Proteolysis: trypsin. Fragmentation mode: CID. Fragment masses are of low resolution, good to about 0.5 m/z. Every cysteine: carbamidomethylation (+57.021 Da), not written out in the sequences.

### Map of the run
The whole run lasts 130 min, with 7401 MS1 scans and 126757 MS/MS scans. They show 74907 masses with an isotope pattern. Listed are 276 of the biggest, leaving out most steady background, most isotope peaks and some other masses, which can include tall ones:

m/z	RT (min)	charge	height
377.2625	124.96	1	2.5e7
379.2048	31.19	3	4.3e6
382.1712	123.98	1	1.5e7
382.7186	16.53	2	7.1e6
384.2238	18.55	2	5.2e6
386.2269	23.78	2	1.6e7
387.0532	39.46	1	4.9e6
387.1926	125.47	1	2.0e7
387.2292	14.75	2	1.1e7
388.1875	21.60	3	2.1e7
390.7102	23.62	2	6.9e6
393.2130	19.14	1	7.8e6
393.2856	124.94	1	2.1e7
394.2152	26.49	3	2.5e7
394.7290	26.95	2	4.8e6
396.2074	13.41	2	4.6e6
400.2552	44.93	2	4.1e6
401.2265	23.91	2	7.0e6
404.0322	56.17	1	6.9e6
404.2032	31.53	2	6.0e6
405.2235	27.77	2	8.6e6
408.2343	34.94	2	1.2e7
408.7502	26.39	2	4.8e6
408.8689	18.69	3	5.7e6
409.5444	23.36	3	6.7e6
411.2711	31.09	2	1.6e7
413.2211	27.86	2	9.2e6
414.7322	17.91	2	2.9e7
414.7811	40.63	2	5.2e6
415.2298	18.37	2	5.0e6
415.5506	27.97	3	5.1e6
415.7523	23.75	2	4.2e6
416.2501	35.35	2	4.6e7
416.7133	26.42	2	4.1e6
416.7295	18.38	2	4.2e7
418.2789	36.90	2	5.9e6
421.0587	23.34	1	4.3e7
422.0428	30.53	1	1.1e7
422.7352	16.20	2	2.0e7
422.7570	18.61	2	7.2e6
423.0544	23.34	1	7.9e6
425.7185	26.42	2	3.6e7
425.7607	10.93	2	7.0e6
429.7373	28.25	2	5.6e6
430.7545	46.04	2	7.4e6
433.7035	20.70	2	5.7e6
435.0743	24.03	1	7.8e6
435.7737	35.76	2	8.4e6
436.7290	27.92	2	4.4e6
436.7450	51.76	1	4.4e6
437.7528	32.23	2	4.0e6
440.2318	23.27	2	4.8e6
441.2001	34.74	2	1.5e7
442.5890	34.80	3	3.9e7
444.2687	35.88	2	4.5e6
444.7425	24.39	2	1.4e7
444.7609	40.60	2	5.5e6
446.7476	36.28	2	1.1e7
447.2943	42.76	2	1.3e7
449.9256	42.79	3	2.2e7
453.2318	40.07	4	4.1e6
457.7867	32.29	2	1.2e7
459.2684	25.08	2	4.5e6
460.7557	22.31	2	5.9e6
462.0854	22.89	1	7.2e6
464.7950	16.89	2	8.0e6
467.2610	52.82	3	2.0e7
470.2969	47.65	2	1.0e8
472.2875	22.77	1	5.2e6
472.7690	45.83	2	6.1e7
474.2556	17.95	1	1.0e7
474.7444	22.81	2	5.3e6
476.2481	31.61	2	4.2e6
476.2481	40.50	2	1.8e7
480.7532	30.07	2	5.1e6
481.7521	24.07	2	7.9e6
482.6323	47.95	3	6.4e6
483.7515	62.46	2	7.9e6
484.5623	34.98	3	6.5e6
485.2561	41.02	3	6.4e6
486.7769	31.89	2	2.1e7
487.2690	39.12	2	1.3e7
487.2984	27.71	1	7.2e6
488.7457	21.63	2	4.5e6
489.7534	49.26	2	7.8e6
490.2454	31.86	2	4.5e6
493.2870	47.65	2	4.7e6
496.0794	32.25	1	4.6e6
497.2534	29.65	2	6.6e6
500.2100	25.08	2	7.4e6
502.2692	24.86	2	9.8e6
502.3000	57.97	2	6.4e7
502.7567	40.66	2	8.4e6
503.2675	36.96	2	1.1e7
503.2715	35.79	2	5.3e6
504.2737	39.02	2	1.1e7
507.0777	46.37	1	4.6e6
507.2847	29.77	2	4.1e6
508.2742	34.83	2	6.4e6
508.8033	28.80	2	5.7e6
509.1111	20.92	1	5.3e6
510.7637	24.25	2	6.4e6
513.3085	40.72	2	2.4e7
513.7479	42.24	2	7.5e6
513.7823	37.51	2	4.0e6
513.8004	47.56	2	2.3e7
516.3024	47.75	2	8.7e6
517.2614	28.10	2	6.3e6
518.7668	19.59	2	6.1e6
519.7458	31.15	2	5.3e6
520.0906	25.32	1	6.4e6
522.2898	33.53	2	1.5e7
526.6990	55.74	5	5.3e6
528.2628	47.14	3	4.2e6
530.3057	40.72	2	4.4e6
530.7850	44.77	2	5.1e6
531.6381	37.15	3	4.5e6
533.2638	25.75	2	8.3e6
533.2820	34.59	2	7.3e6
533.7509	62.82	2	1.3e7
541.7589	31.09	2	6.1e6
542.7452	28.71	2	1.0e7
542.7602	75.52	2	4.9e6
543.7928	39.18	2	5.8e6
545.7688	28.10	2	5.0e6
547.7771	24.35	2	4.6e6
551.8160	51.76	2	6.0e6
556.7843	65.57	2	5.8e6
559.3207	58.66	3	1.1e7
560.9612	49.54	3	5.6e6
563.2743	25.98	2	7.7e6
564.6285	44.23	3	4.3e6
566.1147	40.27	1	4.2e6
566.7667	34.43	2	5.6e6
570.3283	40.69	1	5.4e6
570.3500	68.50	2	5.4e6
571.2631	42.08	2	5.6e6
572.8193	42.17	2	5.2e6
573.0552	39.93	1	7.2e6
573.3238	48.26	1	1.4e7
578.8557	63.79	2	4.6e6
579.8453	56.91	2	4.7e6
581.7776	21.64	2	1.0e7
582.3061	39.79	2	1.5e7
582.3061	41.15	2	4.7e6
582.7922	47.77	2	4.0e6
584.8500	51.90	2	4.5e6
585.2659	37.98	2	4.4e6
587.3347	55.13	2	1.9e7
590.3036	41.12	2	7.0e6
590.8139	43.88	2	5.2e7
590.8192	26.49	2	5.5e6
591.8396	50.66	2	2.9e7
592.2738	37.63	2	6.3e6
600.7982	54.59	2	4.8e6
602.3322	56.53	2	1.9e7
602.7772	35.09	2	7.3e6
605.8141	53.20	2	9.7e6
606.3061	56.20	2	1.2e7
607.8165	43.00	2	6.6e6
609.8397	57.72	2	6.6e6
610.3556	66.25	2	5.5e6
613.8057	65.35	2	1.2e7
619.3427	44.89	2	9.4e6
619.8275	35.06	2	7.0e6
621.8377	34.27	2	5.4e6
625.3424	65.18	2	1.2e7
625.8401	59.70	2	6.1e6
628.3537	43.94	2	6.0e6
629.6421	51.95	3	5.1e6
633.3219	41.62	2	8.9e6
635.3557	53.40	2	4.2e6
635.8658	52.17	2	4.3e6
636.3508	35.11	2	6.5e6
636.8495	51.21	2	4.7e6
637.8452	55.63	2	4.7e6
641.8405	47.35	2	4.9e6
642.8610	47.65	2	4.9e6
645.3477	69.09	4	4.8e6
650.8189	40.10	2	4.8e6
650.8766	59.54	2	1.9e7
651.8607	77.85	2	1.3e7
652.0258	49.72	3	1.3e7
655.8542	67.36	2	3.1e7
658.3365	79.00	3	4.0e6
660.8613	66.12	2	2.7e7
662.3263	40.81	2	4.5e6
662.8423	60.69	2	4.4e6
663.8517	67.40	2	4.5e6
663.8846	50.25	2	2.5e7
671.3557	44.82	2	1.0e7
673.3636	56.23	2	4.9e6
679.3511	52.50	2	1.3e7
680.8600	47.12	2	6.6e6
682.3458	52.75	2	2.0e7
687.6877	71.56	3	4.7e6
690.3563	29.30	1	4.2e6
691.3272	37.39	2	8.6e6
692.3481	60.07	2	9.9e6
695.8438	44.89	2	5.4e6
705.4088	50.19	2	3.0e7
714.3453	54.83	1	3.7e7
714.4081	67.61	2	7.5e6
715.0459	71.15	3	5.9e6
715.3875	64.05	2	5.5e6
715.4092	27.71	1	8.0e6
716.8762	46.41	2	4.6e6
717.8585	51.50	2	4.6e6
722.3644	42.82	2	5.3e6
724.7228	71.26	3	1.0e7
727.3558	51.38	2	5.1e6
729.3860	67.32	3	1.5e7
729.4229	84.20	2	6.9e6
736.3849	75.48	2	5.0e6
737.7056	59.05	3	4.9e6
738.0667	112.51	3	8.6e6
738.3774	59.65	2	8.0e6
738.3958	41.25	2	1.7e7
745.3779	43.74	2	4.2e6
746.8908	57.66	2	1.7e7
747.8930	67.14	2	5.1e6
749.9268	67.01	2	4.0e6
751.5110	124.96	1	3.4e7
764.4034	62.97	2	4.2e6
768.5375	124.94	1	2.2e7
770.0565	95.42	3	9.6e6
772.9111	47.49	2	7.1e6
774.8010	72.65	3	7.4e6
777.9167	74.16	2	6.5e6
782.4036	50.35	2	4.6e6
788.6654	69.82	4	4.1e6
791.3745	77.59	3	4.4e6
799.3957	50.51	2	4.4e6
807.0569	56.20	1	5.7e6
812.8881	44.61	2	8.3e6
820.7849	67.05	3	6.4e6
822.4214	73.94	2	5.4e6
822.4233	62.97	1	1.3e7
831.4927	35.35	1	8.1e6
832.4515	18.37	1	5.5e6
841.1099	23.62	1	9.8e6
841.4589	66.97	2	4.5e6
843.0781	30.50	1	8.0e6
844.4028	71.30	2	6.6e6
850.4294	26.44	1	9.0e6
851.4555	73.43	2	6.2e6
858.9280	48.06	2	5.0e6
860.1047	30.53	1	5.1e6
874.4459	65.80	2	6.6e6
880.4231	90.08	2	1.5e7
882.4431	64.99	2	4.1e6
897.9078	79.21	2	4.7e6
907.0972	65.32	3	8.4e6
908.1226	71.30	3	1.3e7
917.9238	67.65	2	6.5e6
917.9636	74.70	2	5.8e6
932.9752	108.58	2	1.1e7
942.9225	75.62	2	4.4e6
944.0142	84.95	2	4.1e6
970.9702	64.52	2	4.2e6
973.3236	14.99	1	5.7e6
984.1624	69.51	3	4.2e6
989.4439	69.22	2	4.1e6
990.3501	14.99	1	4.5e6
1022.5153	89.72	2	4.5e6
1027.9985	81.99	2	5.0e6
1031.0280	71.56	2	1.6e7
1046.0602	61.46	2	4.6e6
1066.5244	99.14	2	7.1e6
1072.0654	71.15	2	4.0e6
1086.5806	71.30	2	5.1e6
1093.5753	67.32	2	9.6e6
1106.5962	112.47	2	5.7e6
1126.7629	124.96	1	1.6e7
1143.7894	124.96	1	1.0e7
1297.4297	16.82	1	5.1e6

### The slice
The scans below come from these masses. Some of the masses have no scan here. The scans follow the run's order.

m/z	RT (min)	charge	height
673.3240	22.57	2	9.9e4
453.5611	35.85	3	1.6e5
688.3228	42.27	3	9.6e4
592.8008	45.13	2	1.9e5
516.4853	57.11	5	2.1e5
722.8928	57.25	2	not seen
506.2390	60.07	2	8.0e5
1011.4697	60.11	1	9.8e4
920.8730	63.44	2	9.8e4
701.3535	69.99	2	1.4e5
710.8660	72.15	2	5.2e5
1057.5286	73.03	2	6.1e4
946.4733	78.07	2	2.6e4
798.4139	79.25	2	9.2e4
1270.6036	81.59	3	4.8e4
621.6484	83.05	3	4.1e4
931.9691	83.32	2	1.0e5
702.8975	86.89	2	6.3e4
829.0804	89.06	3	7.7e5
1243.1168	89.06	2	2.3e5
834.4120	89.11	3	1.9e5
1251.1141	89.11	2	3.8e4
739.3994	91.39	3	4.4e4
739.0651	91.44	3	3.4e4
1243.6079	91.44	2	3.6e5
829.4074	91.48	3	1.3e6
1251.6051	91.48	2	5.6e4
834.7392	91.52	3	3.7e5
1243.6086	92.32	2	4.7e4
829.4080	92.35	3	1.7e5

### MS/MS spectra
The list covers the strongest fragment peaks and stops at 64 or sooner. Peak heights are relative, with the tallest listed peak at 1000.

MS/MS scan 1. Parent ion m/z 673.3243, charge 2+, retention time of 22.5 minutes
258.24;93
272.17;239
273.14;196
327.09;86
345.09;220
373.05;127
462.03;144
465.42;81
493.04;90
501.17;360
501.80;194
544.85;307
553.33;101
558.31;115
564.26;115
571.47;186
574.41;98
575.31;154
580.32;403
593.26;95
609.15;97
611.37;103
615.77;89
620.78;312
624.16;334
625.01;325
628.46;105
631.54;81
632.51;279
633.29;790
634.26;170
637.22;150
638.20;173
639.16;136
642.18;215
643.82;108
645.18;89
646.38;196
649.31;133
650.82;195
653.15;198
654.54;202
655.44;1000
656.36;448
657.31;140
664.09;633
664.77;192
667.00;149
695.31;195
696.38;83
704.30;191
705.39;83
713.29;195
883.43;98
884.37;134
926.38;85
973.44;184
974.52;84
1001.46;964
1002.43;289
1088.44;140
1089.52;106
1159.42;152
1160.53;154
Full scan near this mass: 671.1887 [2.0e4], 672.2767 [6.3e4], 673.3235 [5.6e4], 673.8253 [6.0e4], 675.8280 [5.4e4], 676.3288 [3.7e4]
Annotation:
y5: 633.29
y6: 704.30
y9: 1001.46
y9 2+: 501.17
y10: 1088.44
y10 2+: 544.85
y11: 1159.42
y11 2+: 580.32
b3: 258.24
b4: 345.09
b7: 642.18
b8: 713.29
b4-H2O: 327.09
b7-H2O: 624.16
b8-H2O: 695.31
precursor-H2O 2+: 664.09
y5 13C: 634.26
b8-H2O 13C: 696.38
y6 13C: 705.39
y9 13C: 1002.43
y10 13C: 1089.52
First choice: SVASPEAAPQCTK - 99%

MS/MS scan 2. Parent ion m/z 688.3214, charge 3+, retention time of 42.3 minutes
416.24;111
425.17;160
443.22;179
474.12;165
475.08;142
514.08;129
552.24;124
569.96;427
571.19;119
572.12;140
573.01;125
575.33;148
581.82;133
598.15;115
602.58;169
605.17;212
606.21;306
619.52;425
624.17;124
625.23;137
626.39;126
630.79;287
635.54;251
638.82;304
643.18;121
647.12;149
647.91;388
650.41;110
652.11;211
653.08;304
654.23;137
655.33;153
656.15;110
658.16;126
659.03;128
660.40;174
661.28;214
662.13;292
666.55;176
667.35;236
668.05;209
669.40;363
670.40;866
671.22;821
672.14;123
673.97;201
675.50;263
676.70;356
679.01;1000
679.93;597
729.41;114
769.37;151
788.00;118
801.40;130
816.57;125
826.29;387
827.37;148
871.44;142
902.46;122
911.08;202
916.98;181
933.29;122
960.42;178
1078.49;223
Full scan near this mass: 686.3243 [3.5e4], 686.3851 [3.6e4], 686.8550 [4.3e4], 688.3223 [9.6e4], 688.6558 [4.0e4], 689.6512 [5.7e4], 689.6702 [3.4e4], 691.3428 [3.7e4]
Annotation: no assignments
First choice: unassigned

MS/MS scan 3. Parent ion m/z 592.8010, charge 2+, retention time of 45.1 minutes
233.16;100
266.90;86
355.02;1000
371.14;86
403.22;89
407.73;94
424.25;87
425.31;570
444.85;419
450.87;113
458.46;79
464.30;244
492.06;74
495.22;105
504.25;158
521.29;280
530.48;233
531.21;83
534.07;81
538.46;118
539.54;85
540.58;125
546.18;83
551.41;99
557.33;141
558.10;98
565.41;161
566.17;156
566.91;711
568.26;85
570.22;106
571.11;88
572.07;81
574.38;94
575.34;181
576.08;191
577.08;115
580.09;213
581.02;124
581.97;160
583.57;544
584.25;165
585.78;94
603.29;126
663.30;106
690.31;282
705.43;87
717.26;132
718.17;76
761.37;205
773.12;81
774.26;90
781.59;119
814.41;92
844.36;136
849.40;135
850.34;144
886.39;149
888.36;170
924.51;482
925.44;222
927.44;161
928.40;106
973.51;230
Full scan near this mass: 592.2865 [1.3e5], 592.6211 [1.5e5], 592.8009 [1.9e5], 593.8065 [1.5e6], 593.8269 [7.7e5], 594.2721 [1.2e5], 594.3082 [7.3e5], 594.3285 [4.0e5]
Annotation:
y4: 504.25
y5: 603.29
y6: 690.31
y7: 761.37
y8: 924.51
b3: 424.25
b4: 495.22
b6-H2O: 663.30
a2: 233.16
precursor-H2O 2+: 583.57
y8 13C: 925.44
First choice: LFYASVEEAR - 99%

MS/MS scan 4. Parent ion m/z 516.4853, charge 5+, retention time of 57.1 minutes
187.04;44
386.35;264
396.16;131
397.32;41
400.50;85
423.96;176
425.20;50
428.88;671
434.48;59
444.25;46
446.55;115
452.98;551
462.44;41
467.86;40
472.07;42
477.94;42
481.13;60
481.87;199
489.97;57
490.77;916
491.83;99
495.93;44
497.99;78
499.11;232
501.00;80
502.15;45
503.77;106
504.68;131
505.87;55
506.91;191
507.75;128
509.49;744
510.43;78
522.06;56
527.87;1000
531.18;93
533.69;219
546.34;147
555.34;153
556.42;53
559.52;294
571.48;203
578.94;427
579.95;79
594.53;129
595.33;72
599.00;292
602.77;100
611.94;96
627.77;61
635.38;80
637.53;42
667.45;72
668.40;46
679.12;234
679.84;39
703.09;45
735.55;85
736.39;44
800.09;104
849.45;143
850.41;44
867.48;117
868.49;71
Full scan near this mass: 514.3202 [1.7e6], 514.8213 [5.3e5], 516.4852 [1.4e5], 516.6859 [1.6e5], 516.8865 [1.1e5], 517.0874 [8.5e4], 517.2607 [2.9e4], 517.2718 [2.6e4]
Annotation:
y11 2+: 578.94
y13 2+: 679.12
y13 3+: 452.98
y14 2+: 735.55
y15 2+: 800.09
y16 3+: 571.48
b2: 187.04
b9: 867.48
b11 2+: 555.34
b12 2+: 611.94
b9-H2O: 849.45
y14 3+ or b10 2+: 490.77
y12 2+ or y6-H2O: 635.38
b9 13C: 868.49
First choice: ADGTLKPLAIELSLPHPDGIQHGAK - 90%

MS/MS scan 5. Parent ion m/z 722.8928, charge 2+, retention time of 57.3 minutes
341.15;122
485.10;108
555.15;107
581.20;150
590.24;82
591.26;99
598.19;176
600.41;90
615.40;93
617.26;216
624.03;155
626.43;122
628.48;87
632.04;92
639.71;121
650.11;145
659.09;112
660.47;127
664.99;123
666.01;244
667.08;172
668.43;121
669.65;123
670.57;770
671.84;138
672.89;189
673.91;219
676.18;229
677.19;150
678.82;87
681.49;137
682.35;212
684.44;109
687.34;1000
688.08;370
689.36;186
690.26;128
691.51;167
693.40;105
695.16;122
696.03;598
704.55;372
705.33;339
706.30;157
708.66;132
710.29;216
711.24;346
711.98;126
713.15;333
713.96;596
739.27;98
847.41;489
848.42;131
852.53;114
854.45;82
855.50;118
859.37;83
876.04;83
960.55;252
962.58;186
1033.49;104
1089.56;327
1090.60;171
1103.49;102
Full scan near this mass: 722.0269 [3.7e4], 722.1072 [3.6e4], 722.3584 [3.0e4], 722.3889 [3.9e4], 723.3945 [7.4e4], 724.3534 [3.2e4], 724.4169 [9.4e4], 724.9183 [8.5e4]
Annotation:
y8: 847.41
y9: 960.55
y10: 1089.56
y13 2+: 687.34
b5: 485.10
b6: 598.19
b7: 695.16
b6-NH3: 581.20
precursor-H2O 2+: 713.96
y8 13C: 848.42
y10 13C: 1090.60
First choice: ANAVELPQVAFTGK - 40%; else none of these - 60%

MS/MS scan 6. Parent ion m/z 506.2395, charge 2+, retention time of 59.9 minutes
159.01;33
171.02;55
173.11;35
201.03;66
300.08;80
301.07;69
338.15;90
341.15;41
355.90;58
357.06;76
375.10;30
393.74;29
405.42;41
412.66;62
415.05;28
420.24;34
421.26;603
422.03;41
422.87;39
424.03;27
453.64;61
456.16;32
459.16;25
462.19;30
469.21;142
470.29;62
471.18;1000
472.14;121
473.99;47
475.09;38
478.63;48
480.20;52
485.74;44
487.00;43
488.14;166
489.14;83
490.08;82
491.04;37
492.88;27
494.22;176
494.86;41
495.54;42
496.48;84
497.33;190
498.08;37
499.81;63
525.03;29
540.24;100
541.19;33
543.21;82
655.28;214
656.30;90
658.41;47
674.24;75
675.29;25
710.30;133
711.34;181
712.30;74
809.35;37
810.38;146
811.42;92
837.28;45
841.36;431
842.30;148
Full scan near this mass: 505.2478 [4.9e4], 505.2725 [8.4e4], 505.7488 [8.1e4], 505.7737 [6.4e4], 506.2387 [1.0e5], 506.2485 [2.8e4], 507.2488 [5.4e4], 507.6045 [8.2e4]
Annotation:
y2: 338.15
y3: 469.21
y4: 540.24
y5: 655.28
y6: 841.36
y6 2+: 421.26
b2: 171.02
b5: 543.21
b6: 674.24
b7: 837.28
a7: 809.35
precursor-H2O 2+: 497.33
W immonium: 159.01
y3 13C: 470.29
y4 13C: 541.19
b6 13C: 675.29
y6 13C: 842.30
First choice: GLWDAMYR - 99%

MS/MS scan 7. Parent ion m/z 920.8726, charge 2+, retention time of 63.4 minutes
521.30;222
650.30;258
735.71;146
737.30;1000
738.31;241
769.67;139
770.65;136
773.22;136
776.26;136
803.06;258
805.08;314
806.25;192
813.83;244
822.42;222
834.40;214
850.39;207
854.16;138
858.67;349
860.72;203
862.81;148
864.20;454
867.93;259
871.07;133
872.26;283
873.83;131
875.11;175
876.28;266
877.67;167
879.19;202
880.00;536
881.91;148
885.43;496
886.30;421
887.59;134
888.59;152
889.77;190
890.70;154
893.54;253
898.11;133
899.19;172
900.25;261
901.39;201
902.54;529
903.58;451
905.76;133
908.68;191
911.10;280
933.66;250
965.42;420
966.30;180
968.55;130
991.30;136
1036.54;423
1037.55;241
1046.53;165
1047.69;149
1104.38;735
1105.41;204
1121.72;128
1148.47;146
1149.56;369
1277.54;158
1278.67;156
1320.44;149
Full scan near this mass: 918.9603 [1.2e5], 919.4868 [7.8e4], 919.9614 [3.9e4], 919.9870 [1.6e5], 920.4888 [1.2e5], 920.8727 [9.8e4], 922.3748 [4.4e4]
Annotation:
y3: 521.30
y4: 650.30
y5: 737.30
y6: 850.39
y7: 965.42
y8: 1036.54
y9: 1149.56
y10: 1277.54
b7: 876.28
b8: 991.30
b9: 1104.38
b11: 1320.44
y5 13C: 738.31
y7 13C: 966.30
y8 13C: 1037.55
b9 13C: 1105.41
y10 13C: 1278.67
First choice: DCCQQLADISEWCR - 99%

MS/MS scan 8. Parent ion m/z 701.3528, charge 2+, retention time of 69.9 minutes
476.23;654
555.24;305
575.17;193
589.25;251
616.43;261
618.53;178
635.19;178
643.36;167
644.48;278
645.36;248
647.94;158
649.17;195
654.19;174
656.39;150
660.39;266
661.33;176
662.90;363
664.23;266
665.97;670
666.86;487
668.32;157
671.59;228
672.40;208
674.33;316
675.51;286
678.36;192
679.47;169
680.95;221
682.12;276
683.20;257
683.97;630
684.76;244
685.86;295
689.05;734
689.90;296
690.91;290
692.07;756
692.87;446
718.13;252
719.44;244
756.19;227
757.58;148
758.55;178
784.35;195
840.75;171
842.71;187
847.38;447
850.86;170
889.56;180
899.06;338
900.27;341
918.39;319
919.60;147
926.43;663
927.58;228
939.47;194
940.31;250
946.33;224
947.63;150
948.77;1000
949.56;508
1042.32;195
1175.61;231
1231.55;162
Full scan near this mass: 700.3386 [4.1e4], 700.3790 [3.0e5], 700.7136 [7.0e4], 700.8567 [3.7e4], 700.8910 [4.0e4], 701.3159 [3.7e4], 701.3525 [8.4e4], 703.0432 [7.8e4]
Annotation:
y3: 476.23
y4: 589.25
y6: 847.38
y7: 918.39
y10: 1231.55
y10 2+: 616.43
y11 2+: 665.97
b6: 555.24
b9: 926.43
precursor-H2O 2+: 692.07
b9 13C: 927.58
First choice: AVAELAEELWDR - 99%

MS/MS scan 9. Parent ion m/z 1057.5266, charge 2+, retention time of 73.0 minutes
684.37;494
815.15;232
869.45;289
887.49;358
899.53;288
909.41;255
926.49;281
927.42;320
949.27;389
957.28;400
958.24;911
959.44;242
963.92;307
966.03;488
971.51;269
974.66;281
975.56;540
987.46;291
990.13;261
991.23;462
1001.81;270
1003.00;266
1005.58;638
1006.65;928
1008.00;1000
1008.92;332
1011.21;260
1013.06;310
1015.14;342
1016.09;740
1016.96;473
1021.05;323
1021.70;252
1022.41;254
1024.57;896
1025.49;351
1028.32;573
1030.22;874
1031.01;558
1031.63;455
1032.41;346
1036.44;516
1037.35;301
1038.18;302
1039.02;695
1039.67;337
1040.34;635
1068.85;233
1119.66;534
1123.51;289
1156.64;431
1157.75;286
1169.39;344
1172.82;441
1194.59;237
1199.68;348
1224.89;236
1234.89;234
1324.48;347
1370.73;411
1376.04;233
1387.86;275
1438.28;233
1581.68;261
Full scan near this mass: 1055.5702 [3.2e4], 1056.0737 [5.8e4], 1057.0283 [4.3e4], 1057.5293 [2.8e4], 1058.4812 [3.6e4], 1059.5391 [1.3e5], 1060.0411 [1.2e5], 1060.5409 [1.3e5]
Annotation:
y7: 887.49
y8: 1024.57
y9: 1123.51
y10: 1194.59
y13: 1581.68
y16 2+: 958.24
y7-H2O: 869.45
y8 13C: 1025.49
First choice: VVGYLEEEAVHSYTEFLK selected as M+1 - 70%; else none of these - 30%

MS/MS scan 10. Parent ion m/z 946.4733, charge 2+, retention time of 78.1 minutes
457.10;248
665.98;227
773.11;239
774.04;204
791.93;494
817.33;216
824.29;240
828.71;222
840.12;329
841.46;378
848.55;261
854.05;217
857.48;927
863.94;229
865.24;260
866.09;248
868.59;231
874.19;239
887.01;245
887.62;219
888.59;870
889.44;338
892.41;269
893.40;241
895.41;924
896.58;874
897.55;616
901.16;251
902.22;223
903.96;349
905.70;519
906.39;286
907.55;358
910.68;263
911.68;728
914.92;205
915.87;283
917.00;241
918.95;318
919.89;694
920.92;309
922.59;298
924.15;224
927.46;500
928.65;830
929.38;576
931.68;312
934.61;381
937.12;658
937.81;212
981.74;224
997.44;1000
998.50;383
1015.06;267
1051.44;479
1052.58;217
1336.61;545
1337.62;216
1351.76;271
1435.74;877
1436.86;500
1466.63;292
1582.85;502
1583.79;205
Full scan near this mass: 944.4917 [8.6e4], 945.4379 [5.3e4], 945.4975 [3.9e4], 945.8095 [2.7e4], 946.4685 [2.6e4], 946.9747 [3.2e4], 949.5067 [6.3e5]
Annotation:
y3: 457.10
y7: 895.41
y8: 1051.44
y11: 1351.76
y12: 1466.63
y14 2+: 840.12
b8: 841.46
b9: 997.44
b12: 1336.61
b13: 1435.74
b14: 1582.85
b14 2+: 791.93
b15 2+: 857.48
b8-NH3: 824.29
precursor-H2O 2+: 937.12
b9 13C: 998.50
y8 13C: 1052.58
b12 13C: 1337.62
b13 13C: 1436.86
b14 13C: 1583.79
First choice: VNLVDSNVRPLEVFMC - 99%

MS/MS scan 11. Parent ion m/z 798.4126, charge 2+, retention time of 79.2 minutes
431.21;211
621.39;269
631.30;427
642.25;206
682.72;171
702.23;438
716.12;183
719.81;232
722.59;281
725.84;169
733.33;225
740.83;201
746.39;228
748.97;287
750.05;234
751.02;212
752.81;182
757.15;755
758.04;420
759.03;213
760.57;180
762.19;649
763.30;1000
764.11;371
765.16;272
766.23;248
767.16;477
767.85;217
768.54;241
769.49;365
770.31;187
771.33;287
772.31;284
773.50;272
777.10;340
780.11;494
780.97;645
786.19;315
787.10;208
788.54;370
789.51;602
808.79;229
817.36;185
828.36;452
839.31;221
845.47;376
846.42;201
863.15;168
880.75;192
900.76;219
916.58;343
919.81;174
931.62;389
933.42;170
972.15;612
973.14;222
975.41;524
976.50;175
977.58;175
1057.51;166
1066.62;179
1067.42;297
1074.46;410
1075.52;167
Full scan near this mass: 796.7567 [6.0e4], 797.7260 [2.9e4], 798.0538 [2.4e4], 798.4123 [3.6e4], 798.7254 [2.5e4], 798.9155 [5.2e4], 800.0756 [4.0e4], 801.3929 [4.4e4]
Annotation:
y6: 642.25
y7: 757.15
y8: 828.36
y9: 975.41
y10: 1074.46
b6: 621.39
b8: 839.31
y10-NH3: 1057.51
precursor-H2O 2+: 789.51
y7 13C: 758.04
y9 13C: 976.50
y10 13C: 1075.52
First choice: GFGFIVFADPAVAER - 90%

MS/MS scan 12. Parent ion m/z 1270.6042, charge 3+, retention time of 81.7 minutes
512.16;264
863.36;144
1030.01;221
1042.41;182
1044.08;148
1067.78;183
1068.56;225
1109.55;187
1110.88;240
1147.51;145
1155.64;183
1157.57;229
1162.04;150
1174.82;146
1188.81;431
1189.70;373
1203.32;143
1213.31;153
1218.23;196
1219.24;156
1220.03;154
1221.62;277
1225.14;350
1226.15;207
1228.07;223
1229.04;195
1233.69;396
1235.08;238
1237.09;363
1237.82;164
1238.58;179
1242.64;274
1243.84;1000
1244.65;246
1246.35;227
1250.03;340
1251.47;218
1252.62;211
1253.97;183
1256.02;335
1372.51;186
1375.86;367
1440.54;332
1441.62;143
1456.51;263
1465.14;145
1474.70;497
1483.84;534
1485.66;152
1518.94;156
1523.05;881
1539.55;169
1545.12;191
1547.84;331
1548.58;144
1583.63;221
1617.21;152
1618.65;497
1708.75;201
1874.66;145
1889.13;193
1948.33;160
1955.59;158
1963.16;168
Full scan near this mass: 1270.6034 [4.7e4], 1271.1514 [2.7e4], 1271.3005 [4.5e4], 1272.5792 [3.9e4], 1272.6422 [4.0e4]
Annotation:
y9: 863.36
y13: 1237.82
y22 2+: 1110.88
y27 2+: 1375.86
y28 2+: 1440.54
y29 2+: 1483.84
y31 2+: 1547.84
y32 2+: 1583.63
y33 2+: 1618.65
y37 3+: 1218.23
b13: 1147.51
b25 2+: 1251.47
b28 2+: 1372.51
b12-H2O: 1042.41
b23-H2O 2+: 1157.57
b25-H2O 2+: 1242.64
b30-H2O 2+: 1465.14
a18: 1708.75
First choice: SADATQAAGASESNTVQFTLEHDLGAGLGFAPAGSFSAR - 90%

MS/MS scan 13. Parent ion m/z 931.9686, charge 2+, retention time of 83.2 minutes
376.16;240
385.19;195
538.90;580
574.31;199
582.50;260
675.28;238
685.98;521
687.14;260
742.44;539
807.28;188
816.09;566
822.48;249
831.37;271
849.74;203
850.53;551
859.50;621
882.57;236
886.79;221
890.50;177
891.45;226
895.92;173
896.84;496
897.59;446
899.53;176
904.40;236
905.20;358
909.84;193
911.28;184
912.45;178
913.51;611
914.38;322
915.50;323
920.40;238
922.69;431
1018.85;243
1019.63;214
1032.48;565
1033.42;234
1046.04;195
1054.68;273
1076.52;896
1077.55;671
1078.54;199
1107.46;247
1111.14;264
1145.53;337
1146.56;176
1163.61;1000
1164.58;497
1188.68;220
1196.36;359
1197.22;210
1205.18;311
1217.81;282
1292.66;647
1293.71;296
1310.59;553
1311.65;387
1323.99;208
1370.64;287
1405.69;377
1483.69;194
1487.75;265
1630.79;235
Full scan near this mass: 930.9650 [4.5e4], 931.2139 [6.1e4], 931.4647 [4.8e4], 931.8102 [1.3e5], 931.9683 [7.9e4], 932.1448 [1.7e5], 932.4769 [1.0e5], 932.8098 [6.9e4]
Annotation:
y4: 376.16
y7: 675.28
y10: 1032.48
y11: 1145.53
y12: 1292.66
y13: 1405.69
b7: 831.37
b10: 1188.68
b13: 1487.75
y9-H2O: 899.53
precursor-H2O 2+: 922.69
y10 13C: 1033.42
y11 13C: 1146.56
y12 13C: 1293.71
First choice: SPCIIFIDEIDAIGGSR - 90%

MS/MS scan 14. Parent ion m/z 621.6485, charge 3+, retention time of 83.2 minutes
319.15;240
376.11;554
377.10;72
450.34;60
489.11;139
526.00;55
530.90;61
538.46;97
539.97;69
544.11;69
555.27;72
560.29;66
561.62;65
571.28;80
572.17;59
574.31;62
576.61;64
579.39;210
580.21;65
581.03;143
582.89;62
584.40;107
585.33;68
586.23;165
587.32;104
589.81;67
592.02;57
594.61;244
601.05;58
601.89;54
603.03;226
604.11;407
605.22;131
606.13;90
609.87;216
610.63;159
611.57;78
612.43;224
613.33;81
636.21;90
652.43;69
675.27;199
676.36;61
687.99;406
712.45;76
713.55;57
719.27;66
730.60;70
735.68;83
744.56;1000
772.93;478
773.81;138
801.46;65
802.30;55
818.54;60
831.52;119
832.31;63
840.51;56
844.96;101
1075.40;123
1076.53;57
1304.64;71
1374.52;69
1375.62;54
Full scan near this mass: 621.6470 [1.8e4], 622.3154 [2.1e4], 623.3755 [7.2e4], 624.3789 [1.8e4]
Annotation:
y3: 319.15
y4: 376.11
y5: 489.11
y6: 560.29
y7: 675.27
b5: 571.28
b9: 1075.40
b9 2+: 538.46
b10 2+: 594.61
b11 2+: 652.43
b12: 1374.52
b12 2+: 687.99
b13 2+: 744.56
b14 2+: 772.93
b15 2+: 801.46
b16 2+: 844.96
b10-H2O 2+ or b10-NH3 2+: 586.23
b7 or y15-NH3 2+: 831.52
y4 13C: 377.10
y7 13C: 676.36
b9 13C: 1076.53
b12 13C: 1375.62
First choice: SPCIIFIDEIDAIGGSR - 90%

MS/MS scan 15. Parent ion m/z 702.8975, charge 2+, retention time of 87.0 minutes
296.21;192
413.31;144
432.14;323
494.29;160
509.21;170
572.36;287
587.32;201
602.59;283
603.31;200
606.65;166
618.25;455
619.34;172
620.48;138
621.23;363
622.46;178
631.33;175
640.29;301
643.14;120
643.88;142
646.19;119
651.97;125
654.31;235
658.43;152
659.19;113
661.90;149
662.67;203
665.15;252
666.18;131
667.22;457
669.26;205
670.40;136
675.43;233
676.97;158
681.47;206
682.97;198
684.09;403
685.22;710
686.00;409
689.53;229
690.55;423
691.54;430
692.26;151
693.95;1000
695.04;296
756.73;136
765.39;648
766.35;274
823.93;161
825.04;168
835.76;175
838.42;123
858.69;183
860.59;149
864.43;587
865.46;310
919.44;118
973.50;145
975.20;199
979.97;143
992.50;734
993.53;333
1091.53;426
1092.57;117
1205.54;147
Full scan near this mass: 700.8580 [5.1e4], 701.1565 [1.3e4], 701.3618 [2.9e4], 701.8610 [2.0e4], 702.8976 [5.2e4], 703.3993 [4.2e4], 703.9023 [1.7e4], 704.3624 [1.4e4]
Annotation:
y4: 432.14
y5: 618.25
y6: 765.39
y7: 864.43
y8: 992.50
y9: 1091.53
b4: 413.31
b6: 640.29
b8: 973.50
b3-H2O: 296.21
precursor-H2O 2+: 693.95
y5 13C: 619.34
y6 13C: 766.35
y7 13C: 865.46
y8 13C: 993.53
y9 13C: 1092.57
First choice: LSIVQVFWGLDK - 99%

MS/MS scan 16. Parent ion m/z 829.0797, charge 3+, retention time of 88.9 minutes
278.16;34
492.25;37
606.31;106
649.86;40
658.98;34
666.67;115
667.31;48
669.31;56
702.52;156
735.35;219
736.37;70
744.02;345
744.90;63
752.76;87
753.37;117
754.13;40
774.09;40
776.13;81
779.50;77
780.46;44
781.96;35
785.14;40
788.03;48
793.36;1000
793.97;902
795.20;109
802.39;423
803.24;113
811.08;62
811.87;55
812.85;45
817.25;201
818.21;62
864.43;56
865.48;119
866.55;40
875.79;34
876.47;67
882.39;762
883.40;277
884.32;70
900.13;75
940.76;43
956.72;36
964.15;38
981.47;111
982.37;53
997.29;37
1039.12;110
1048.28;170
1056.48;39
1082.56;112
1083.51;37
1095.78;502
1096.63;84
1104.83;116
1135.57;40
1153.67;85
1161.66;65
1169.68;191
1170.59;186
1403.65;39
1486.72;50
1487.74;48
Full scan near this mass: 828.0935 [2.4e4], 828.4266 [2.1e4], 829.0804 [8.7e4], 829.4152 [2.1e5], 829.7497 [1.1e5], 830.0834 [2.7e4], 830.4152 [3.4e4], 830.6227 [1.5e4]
Annotation:
y2: 278.16
y4: 492.25
y5: 606.31
y6: 735.35
y7: 882.39
y8: 981.47
y9: 1082.56
y10: 1153.67
y11 2+: 658.98
b7: 669.31
b11: 1056.48
b12: 1169.68
b13 2+: 666.67
b14: 1403.65
b14 2+: 702.52
b15 2+: 752.76
b16 2+: 802.39
b20 2+: 1048.28
b21 2+: 1104.83
y7-H2O: 864.43
y7-NH3: 865.48
y10-H2O: 1135.57
y11-H2O 2+: 649.86
b15-H2O: 1486.72
b15-H2O 2+: 744.02
b16-H2O 2+: 793.36
b20-H2O 2+: 1039.12
b21-H2O 2+: 1095.78
y6 13C: 736.37
y7-NH3 13C: 866.55
y7 13C: 883.40
y8 13C: 982.37
y9 13C: 1083.51
b15-H2O 13C: 1487.74
First choice: LGVGDNITNGDLYATVFENTLMK - 99%

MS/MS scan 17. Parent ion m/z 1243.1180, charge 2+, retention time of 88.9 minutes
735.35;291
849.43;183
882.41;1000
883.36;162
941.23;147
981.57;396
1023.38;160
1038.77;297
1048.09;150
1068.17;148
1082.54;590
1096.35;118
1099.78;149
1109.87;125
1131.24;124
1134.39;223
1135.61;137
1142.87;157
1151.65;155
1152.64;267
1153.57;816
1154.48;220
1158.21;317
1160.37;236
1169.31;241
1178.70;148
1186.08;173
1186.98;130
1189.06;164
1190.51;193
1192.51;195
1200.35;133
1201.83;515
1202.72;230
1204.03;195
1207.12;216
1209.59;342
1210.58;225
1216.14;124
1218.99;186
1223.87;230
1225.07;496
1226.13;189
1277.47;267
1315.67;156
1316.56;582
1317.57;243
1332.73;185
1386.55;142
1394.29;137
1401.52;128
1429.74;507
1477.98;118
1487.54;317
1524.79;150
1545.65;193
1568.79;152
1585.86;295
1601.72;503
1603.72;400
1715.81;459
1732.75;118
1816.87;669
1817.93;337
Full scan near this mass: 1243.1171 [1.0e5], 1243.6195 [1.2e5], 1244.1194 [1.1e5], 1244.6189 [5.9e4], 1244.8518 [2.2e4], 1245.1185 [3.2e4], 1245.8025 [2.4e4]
Same neutral mass as scan 16, in a different charge state and at about the same time. Shared peaks include that scan's y6, y7, y8, y9 and y10.
Annotation:
y6: 735.35
y7: 882.41
y8: 981.57
y9: 1082.54
y10: 1153.57
y11: 1316.56
y12: 1429.74
y14: 1601.72
y15: 1715.81
y16: 1816.87
y21 2+: 1158.21
b13: 1332.73
b16: 1603.72
b13-NH3: 1315.67
b14-NH3: 1386.55
b16-H2O: 1585.86
b17-H2O: 1732.75
y7 13C: 883.36
y10 13C: 1154.48
y11 13C: 1317.57
y16 13C: 1817.93
First choice: LGVGDNITNGDLYATVFENTLMK - 99%

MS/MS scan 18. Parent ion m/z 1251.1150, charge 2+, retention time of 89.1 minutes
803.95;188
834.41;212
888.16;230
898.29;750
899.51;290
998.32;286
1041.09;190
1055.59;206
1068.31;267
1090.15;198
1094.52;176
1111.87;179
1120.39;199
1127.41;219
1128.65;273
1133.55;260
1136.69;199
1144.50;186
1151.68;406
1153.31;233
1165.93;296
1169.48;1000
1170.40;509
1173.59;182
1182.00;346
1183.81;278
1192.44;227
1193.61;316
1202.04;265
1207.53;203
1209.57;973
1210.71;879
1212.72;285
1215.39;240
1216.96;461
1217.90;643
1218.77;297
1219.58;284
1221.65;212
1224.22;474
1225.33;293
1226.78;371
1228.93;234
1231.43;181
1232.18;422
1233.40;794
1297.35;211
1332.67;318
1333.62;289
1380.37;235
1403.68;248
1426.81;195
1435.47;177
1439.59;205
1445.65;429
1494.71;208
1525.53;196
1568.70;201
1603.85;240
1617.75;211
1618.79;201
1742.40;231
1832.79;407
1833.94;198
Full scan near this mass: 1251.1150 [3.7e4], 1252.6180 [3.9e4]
Compared with scan 17, this peptide measures about 15.99 Da heavier. Recurring here: that scan's b16. Shifted by that mass: scan 17's y7 to 898.29, y11 to 1332.67, y12 to 1445.65, y14 to 1617.75, y16 to 1832.79.
Annotation:
y7: 898.29
y11: 1332.67
y12: 1445.65
y14: 1617.75
y16: 1832.79
b14: 1403.68
b16: 1603.85
y10 or b12: 1169.48
y11 13C: 1333.62
y14 13C: 1618.79
y16 13C: 1833.94
First choice: LGVGDNITNGDLYATVFENTLM(+15.99)K - 90%

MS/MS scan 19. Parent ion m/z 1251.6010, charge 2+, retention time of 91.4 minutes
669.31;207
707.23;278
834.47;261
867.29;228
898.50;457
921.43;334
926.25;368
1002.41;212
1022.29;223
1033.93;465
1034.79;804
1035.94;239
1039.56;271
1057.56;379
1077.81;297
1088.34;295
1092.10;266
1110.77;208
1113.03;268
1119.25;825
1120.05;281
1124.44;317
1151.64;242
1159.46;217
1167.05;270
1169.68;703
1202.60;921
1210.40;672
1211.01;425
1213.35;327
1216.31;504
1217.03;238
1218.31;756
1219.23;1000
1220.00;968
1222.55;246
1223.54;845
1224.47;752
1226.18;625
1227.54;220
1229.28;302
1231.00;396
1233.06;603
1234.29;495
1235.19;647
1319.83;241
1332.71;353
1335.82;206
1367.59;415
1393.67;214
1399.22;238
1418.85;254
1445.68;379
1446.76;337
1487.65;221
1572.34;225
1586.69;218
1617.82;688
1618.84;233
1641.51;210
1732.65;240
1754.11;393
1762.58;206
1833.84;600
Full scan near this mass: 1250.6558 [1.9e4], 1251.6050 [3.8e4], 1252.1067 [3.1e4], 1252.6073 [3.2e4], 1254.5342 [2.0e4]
Relative to scan 18, this peptide measures about 0.97 Da heavier. Recurring here: scan 18's y7, y11, y12 and y14.
Annotation:
y7: 898.50
y10: 1169.68
y11: 1332.71
y12: 1445.68
y14: 1617.82
y16: 1833.84
y21 2+: 1167.05
b7: 669.31
b11: 1057.56
y10-H2O: 1151.64
b11-H2O: 1039.56
b15-H2O: 1487.65
y12 13C: 1446.76
y14 13C: 1618.84
First choice: LGVGDNITN(+0.98)GDLYATVFENTLM(+15.99)K - 85%; else none of these - 15%

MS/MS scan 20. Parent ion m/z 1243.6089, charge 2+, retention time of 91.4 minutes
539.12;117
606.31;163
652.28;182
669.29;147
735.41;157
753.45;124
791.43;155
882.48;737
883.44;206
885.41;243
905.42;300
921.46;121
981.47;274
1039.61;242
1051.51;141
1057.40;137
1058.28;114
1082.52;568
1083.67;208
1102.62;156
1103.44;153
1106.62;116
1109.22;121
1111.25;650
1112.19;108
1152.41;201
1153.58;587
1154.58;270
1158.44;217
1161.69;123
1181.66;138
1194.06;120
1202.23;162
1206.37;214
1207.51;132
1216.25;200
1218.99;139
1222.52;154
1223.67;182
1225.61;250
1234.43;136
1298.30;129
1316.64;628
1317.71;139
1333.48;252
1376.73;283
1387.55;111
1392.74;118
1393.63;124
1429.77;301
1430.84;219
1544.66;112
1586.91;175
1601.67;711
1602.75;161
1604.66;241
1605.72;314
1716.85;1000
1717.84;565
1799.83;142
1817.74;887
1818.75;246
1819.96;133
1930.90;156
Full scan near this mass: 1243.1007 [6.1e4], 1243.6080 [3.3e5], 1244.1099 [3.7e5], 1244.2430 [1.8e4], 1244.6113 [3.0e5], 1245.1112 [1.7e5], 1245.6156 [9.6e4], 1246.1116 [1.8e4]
Compared with scan 17, the neutral mass is about 0.98 Da heavier. Shared peaks include scan 17's y7, y8, y9, y10, y11, y12, y14 and y21 2+.
Annotation:
y5: 606.31
y6: 735.41
y7: 882.48
y8: 981.47
y9: 1082.52
y10: 1153.58
y11: 1316.64
y12: 1429.77
y13: 1544.66
y14: 1601.67
y15: 1716.85
y16: 1817.74
y17: 1930.90
y20 2+: 1109.22
y21 2+: 1158.44
b7: 669.29
b9: 885.41
b11: 1057.40
b13: 1333.48
b16: 1604.66
y16-H2O: 1799.83
b6-NH3: 539.12
b7-NH3: 652.28
b8-NH3: 753.45
b12-H2O: 1152.41
b14-NH3: 1387.55
precursor-H2O 2+: 1234.43
y7 13C: 883.44
b11 13C: 1058.28
y9 13C: 1083.67
y10 13C: 1154.58
y11 13C: 1317.71
y12 13C: 1430.84
y14 13C: 1602.75
y15 13C: 1717.84
y16 13C: 1818.75
First choice: LGVGDNITN(+0.98)GDLYATVFENTLMK - 99%

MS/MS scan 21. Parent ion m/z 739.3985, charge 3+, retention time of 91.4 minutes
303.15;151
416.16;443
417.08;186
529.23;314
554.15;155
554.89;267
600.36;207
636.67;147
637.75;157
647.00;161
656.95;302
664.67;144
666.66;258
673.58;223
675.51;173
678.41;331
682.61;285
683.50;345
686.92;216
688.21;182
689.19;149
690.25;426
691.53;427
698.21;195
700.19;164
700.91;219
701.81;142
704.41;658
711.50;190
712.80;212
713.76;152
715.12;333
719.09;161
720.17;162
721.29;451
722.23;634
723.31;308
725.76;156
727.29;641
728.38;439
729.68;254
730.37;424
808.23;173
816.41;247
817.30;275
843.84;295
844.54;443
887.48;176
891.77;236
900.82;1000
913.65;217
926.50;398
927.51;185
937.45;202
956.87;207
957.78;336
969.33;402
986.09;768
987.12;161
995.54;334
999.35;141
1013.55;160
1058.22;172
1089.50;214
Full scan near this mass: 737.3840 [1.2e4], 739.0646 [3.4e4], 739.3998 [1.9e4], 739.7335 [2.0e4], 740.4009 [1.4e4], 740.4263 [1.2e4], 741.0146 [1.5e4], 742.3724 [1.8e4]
Annotation:
y2: 303.15
y3: 416.16
y4: 529.23
y5: 600.36
y6: 715.12
y7: 816.41
y8: 887.48
y10: 1089.50
b5: 554.15
b6: 683.50
b9: 926.50
b10: 1013.55
b13 2+: 664.67
b14 2+: 700.19
b16 2+: 808.23
b17 2+: 843.84
b18 2+: 900.82
b19 2+: 956.87
y6-NH3: 698.21
b11-H2O 2+: 554.89
b14-H2O 2+: 691.53
b9 13C: 927.51
First choice: ILVLDEATASIDSATDAIIQR selected as M+1 - 50%; else ILVLDEATASIDSATDAILQR selected as M+1 - 50%
Leucine and isoleucine cannot be told apart here.

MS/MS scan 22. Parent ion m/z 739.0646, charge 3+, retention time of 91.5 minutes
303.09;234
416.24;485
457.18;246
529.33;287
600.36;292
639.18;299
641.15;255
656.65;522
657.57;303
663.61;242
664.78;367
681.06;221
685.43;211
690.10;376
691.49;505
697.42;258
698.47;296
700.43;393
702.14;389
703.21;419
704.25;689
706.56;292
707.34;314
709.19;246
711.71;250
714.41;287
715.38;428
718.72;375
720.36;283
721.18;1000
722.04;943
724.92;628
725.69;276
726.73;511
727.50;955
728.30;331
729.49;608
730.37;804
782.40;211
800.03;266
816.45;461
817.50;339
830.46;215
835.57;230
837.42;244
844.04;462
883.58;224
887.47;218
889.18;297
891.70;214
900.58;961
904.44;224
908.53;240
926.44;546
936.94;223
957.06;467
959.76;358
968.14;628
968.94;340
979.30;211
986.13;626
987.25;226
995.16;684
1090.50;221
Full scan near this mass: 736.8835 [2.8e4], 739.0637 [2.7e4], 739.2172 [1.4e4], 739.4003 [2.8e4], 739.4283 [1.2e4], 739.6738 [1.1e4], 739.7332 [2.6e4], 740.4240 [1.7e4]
Annotation:
y2: 303.09
y3: 416.24
y4: 529.33
y5: 600.36
y6: 715.38
y7: 816.45
y8: 887.47
y13 2+: 681.06
y17 2+: 889.18
y19 2+: 995.16
b9: 926.44
b13 2+: 664.78
b14 2+: 700.43
b17 2+: 844.04
b18 2+: 900.58
b19 2+: 957.06
y6-H2O: 697.42
b8-H2O: 837.42
b9-H2O: 908.53
b14-H2O 2+: 691.49
b18-H2O 2+: 891.70
First choice: ILVLDEATASIDSATDAILQR - 98%

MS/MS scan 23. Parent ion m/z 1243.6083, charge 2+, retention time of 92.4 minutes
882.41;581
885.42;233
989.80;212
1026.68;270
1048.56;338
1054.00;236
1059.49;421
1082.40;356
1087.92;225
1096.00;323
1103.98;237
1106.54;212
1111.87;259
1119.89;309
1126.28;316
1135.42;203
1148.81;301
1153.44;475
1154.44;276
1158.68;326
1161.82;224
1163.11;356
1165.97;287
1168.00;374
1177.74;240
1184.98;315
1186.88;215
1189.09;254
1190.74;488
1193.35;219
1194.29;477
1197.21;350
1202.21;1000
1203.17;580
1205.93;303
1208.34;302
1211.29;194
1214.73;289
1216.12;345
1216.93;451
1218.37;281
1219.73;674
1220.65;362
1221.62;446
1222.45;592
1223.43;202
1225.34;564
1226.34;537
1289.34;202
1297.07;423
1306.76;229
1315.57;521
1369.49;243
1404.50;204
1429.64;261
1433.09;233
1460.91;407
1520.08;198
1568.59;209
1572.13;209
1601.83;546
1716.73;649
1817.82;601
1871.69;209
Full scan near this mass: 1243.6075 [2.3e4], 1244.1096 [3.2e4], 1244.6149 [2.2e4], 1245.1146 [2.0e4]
The same precursor as scan 20. The peaks in common include scan 20's y7, y9, y10, y12, y14, y15, y16 and y21 2+.
Annotation:
y7: 882.41
y9: 1082.40
y10: 1153.44
y12: 1429.64
y14: 1601.83
y15: 1716.73
y16: 1817.82
y21 2+: 1158.68
b9: 885.42
b14: 1404.50
b13-H2O: 1315.57
y10 13C: 1154.44
First choice: LGVGDNITN(+0.98)GDLYATVFENTLMK - 90%

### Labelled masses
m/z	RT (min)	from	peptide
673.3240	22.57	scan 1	SVASPEAAPQCTK
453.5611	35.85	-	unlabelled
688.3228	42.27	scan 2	unlabelled
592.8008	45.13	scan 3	LFYASVEEAR
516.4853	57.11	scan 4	ADGTLKPLAIELSLPHPDGIQHGAK
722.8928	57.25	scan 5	ANAVELPQVAFTGK (only a guess)
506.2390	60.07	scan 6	GLWDAMYR
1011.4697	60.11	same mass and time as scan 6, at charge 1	GLWDAMYR
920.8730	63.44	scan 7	DCCQQLADISEWCR
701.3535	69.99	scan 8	AVAELAEELWDR
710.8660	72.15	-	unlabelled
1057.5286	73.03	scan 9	VVGYLEEEAVHSYTEFLK selected as M+1 (uncertain)
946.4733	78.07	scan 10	VNLVDSNVRPLEVFMC
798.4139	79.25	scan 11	GFGFIVFADPAVAER
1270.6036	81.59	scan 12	SADATQAAGASESNTVQFTLEHDLGAGLGFAPAGSFSAR
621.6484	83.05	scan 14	SPCIIFIDEIDAIGGSR
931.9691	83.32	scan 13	SPCIIFIDEIDAIGGSR
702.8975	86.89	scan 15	LSIVQVFWGLDK
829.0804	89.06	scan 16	LGVGDNITNGDLYATVFENTLMK
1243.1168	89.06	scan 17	LGVGDNITNGDLYATVFENTLMK
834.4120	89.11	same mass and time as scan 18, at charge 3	LGVGDNITNGDLYATVFENTLM(+15.99)K
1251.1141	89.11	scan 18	LGVGDNITNGDLYATVFENTLM(+15.99)K
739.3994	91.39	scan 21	ILVLDEATASIDSATDAIIQR selected as M+1 (I or L uncertain)
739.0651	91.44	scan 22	ILVLDEATASIDSATDAILQR
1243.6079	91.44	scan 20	LGVGDNITN(+0.98)GDLYATVFENTLMK
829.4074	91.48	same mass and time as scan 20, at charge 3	LGVGDNITN(+0.98)GDLYATVFENTLMK
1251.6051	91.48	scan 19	LGVGDNITN(+0.98)GDLYATVFENTLM(+15.99)K
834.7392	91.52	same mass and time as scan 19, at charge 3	LGVGDNITN(+0.98)GDLYATVFENTLM(+15.99)K
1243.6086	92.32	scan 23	LGVGDNITN(+0.98)GDLYATVFENTLMK
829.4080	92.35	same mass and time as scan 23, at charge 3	LGVGDNITN(+0.98)GDLYATVFENTLMK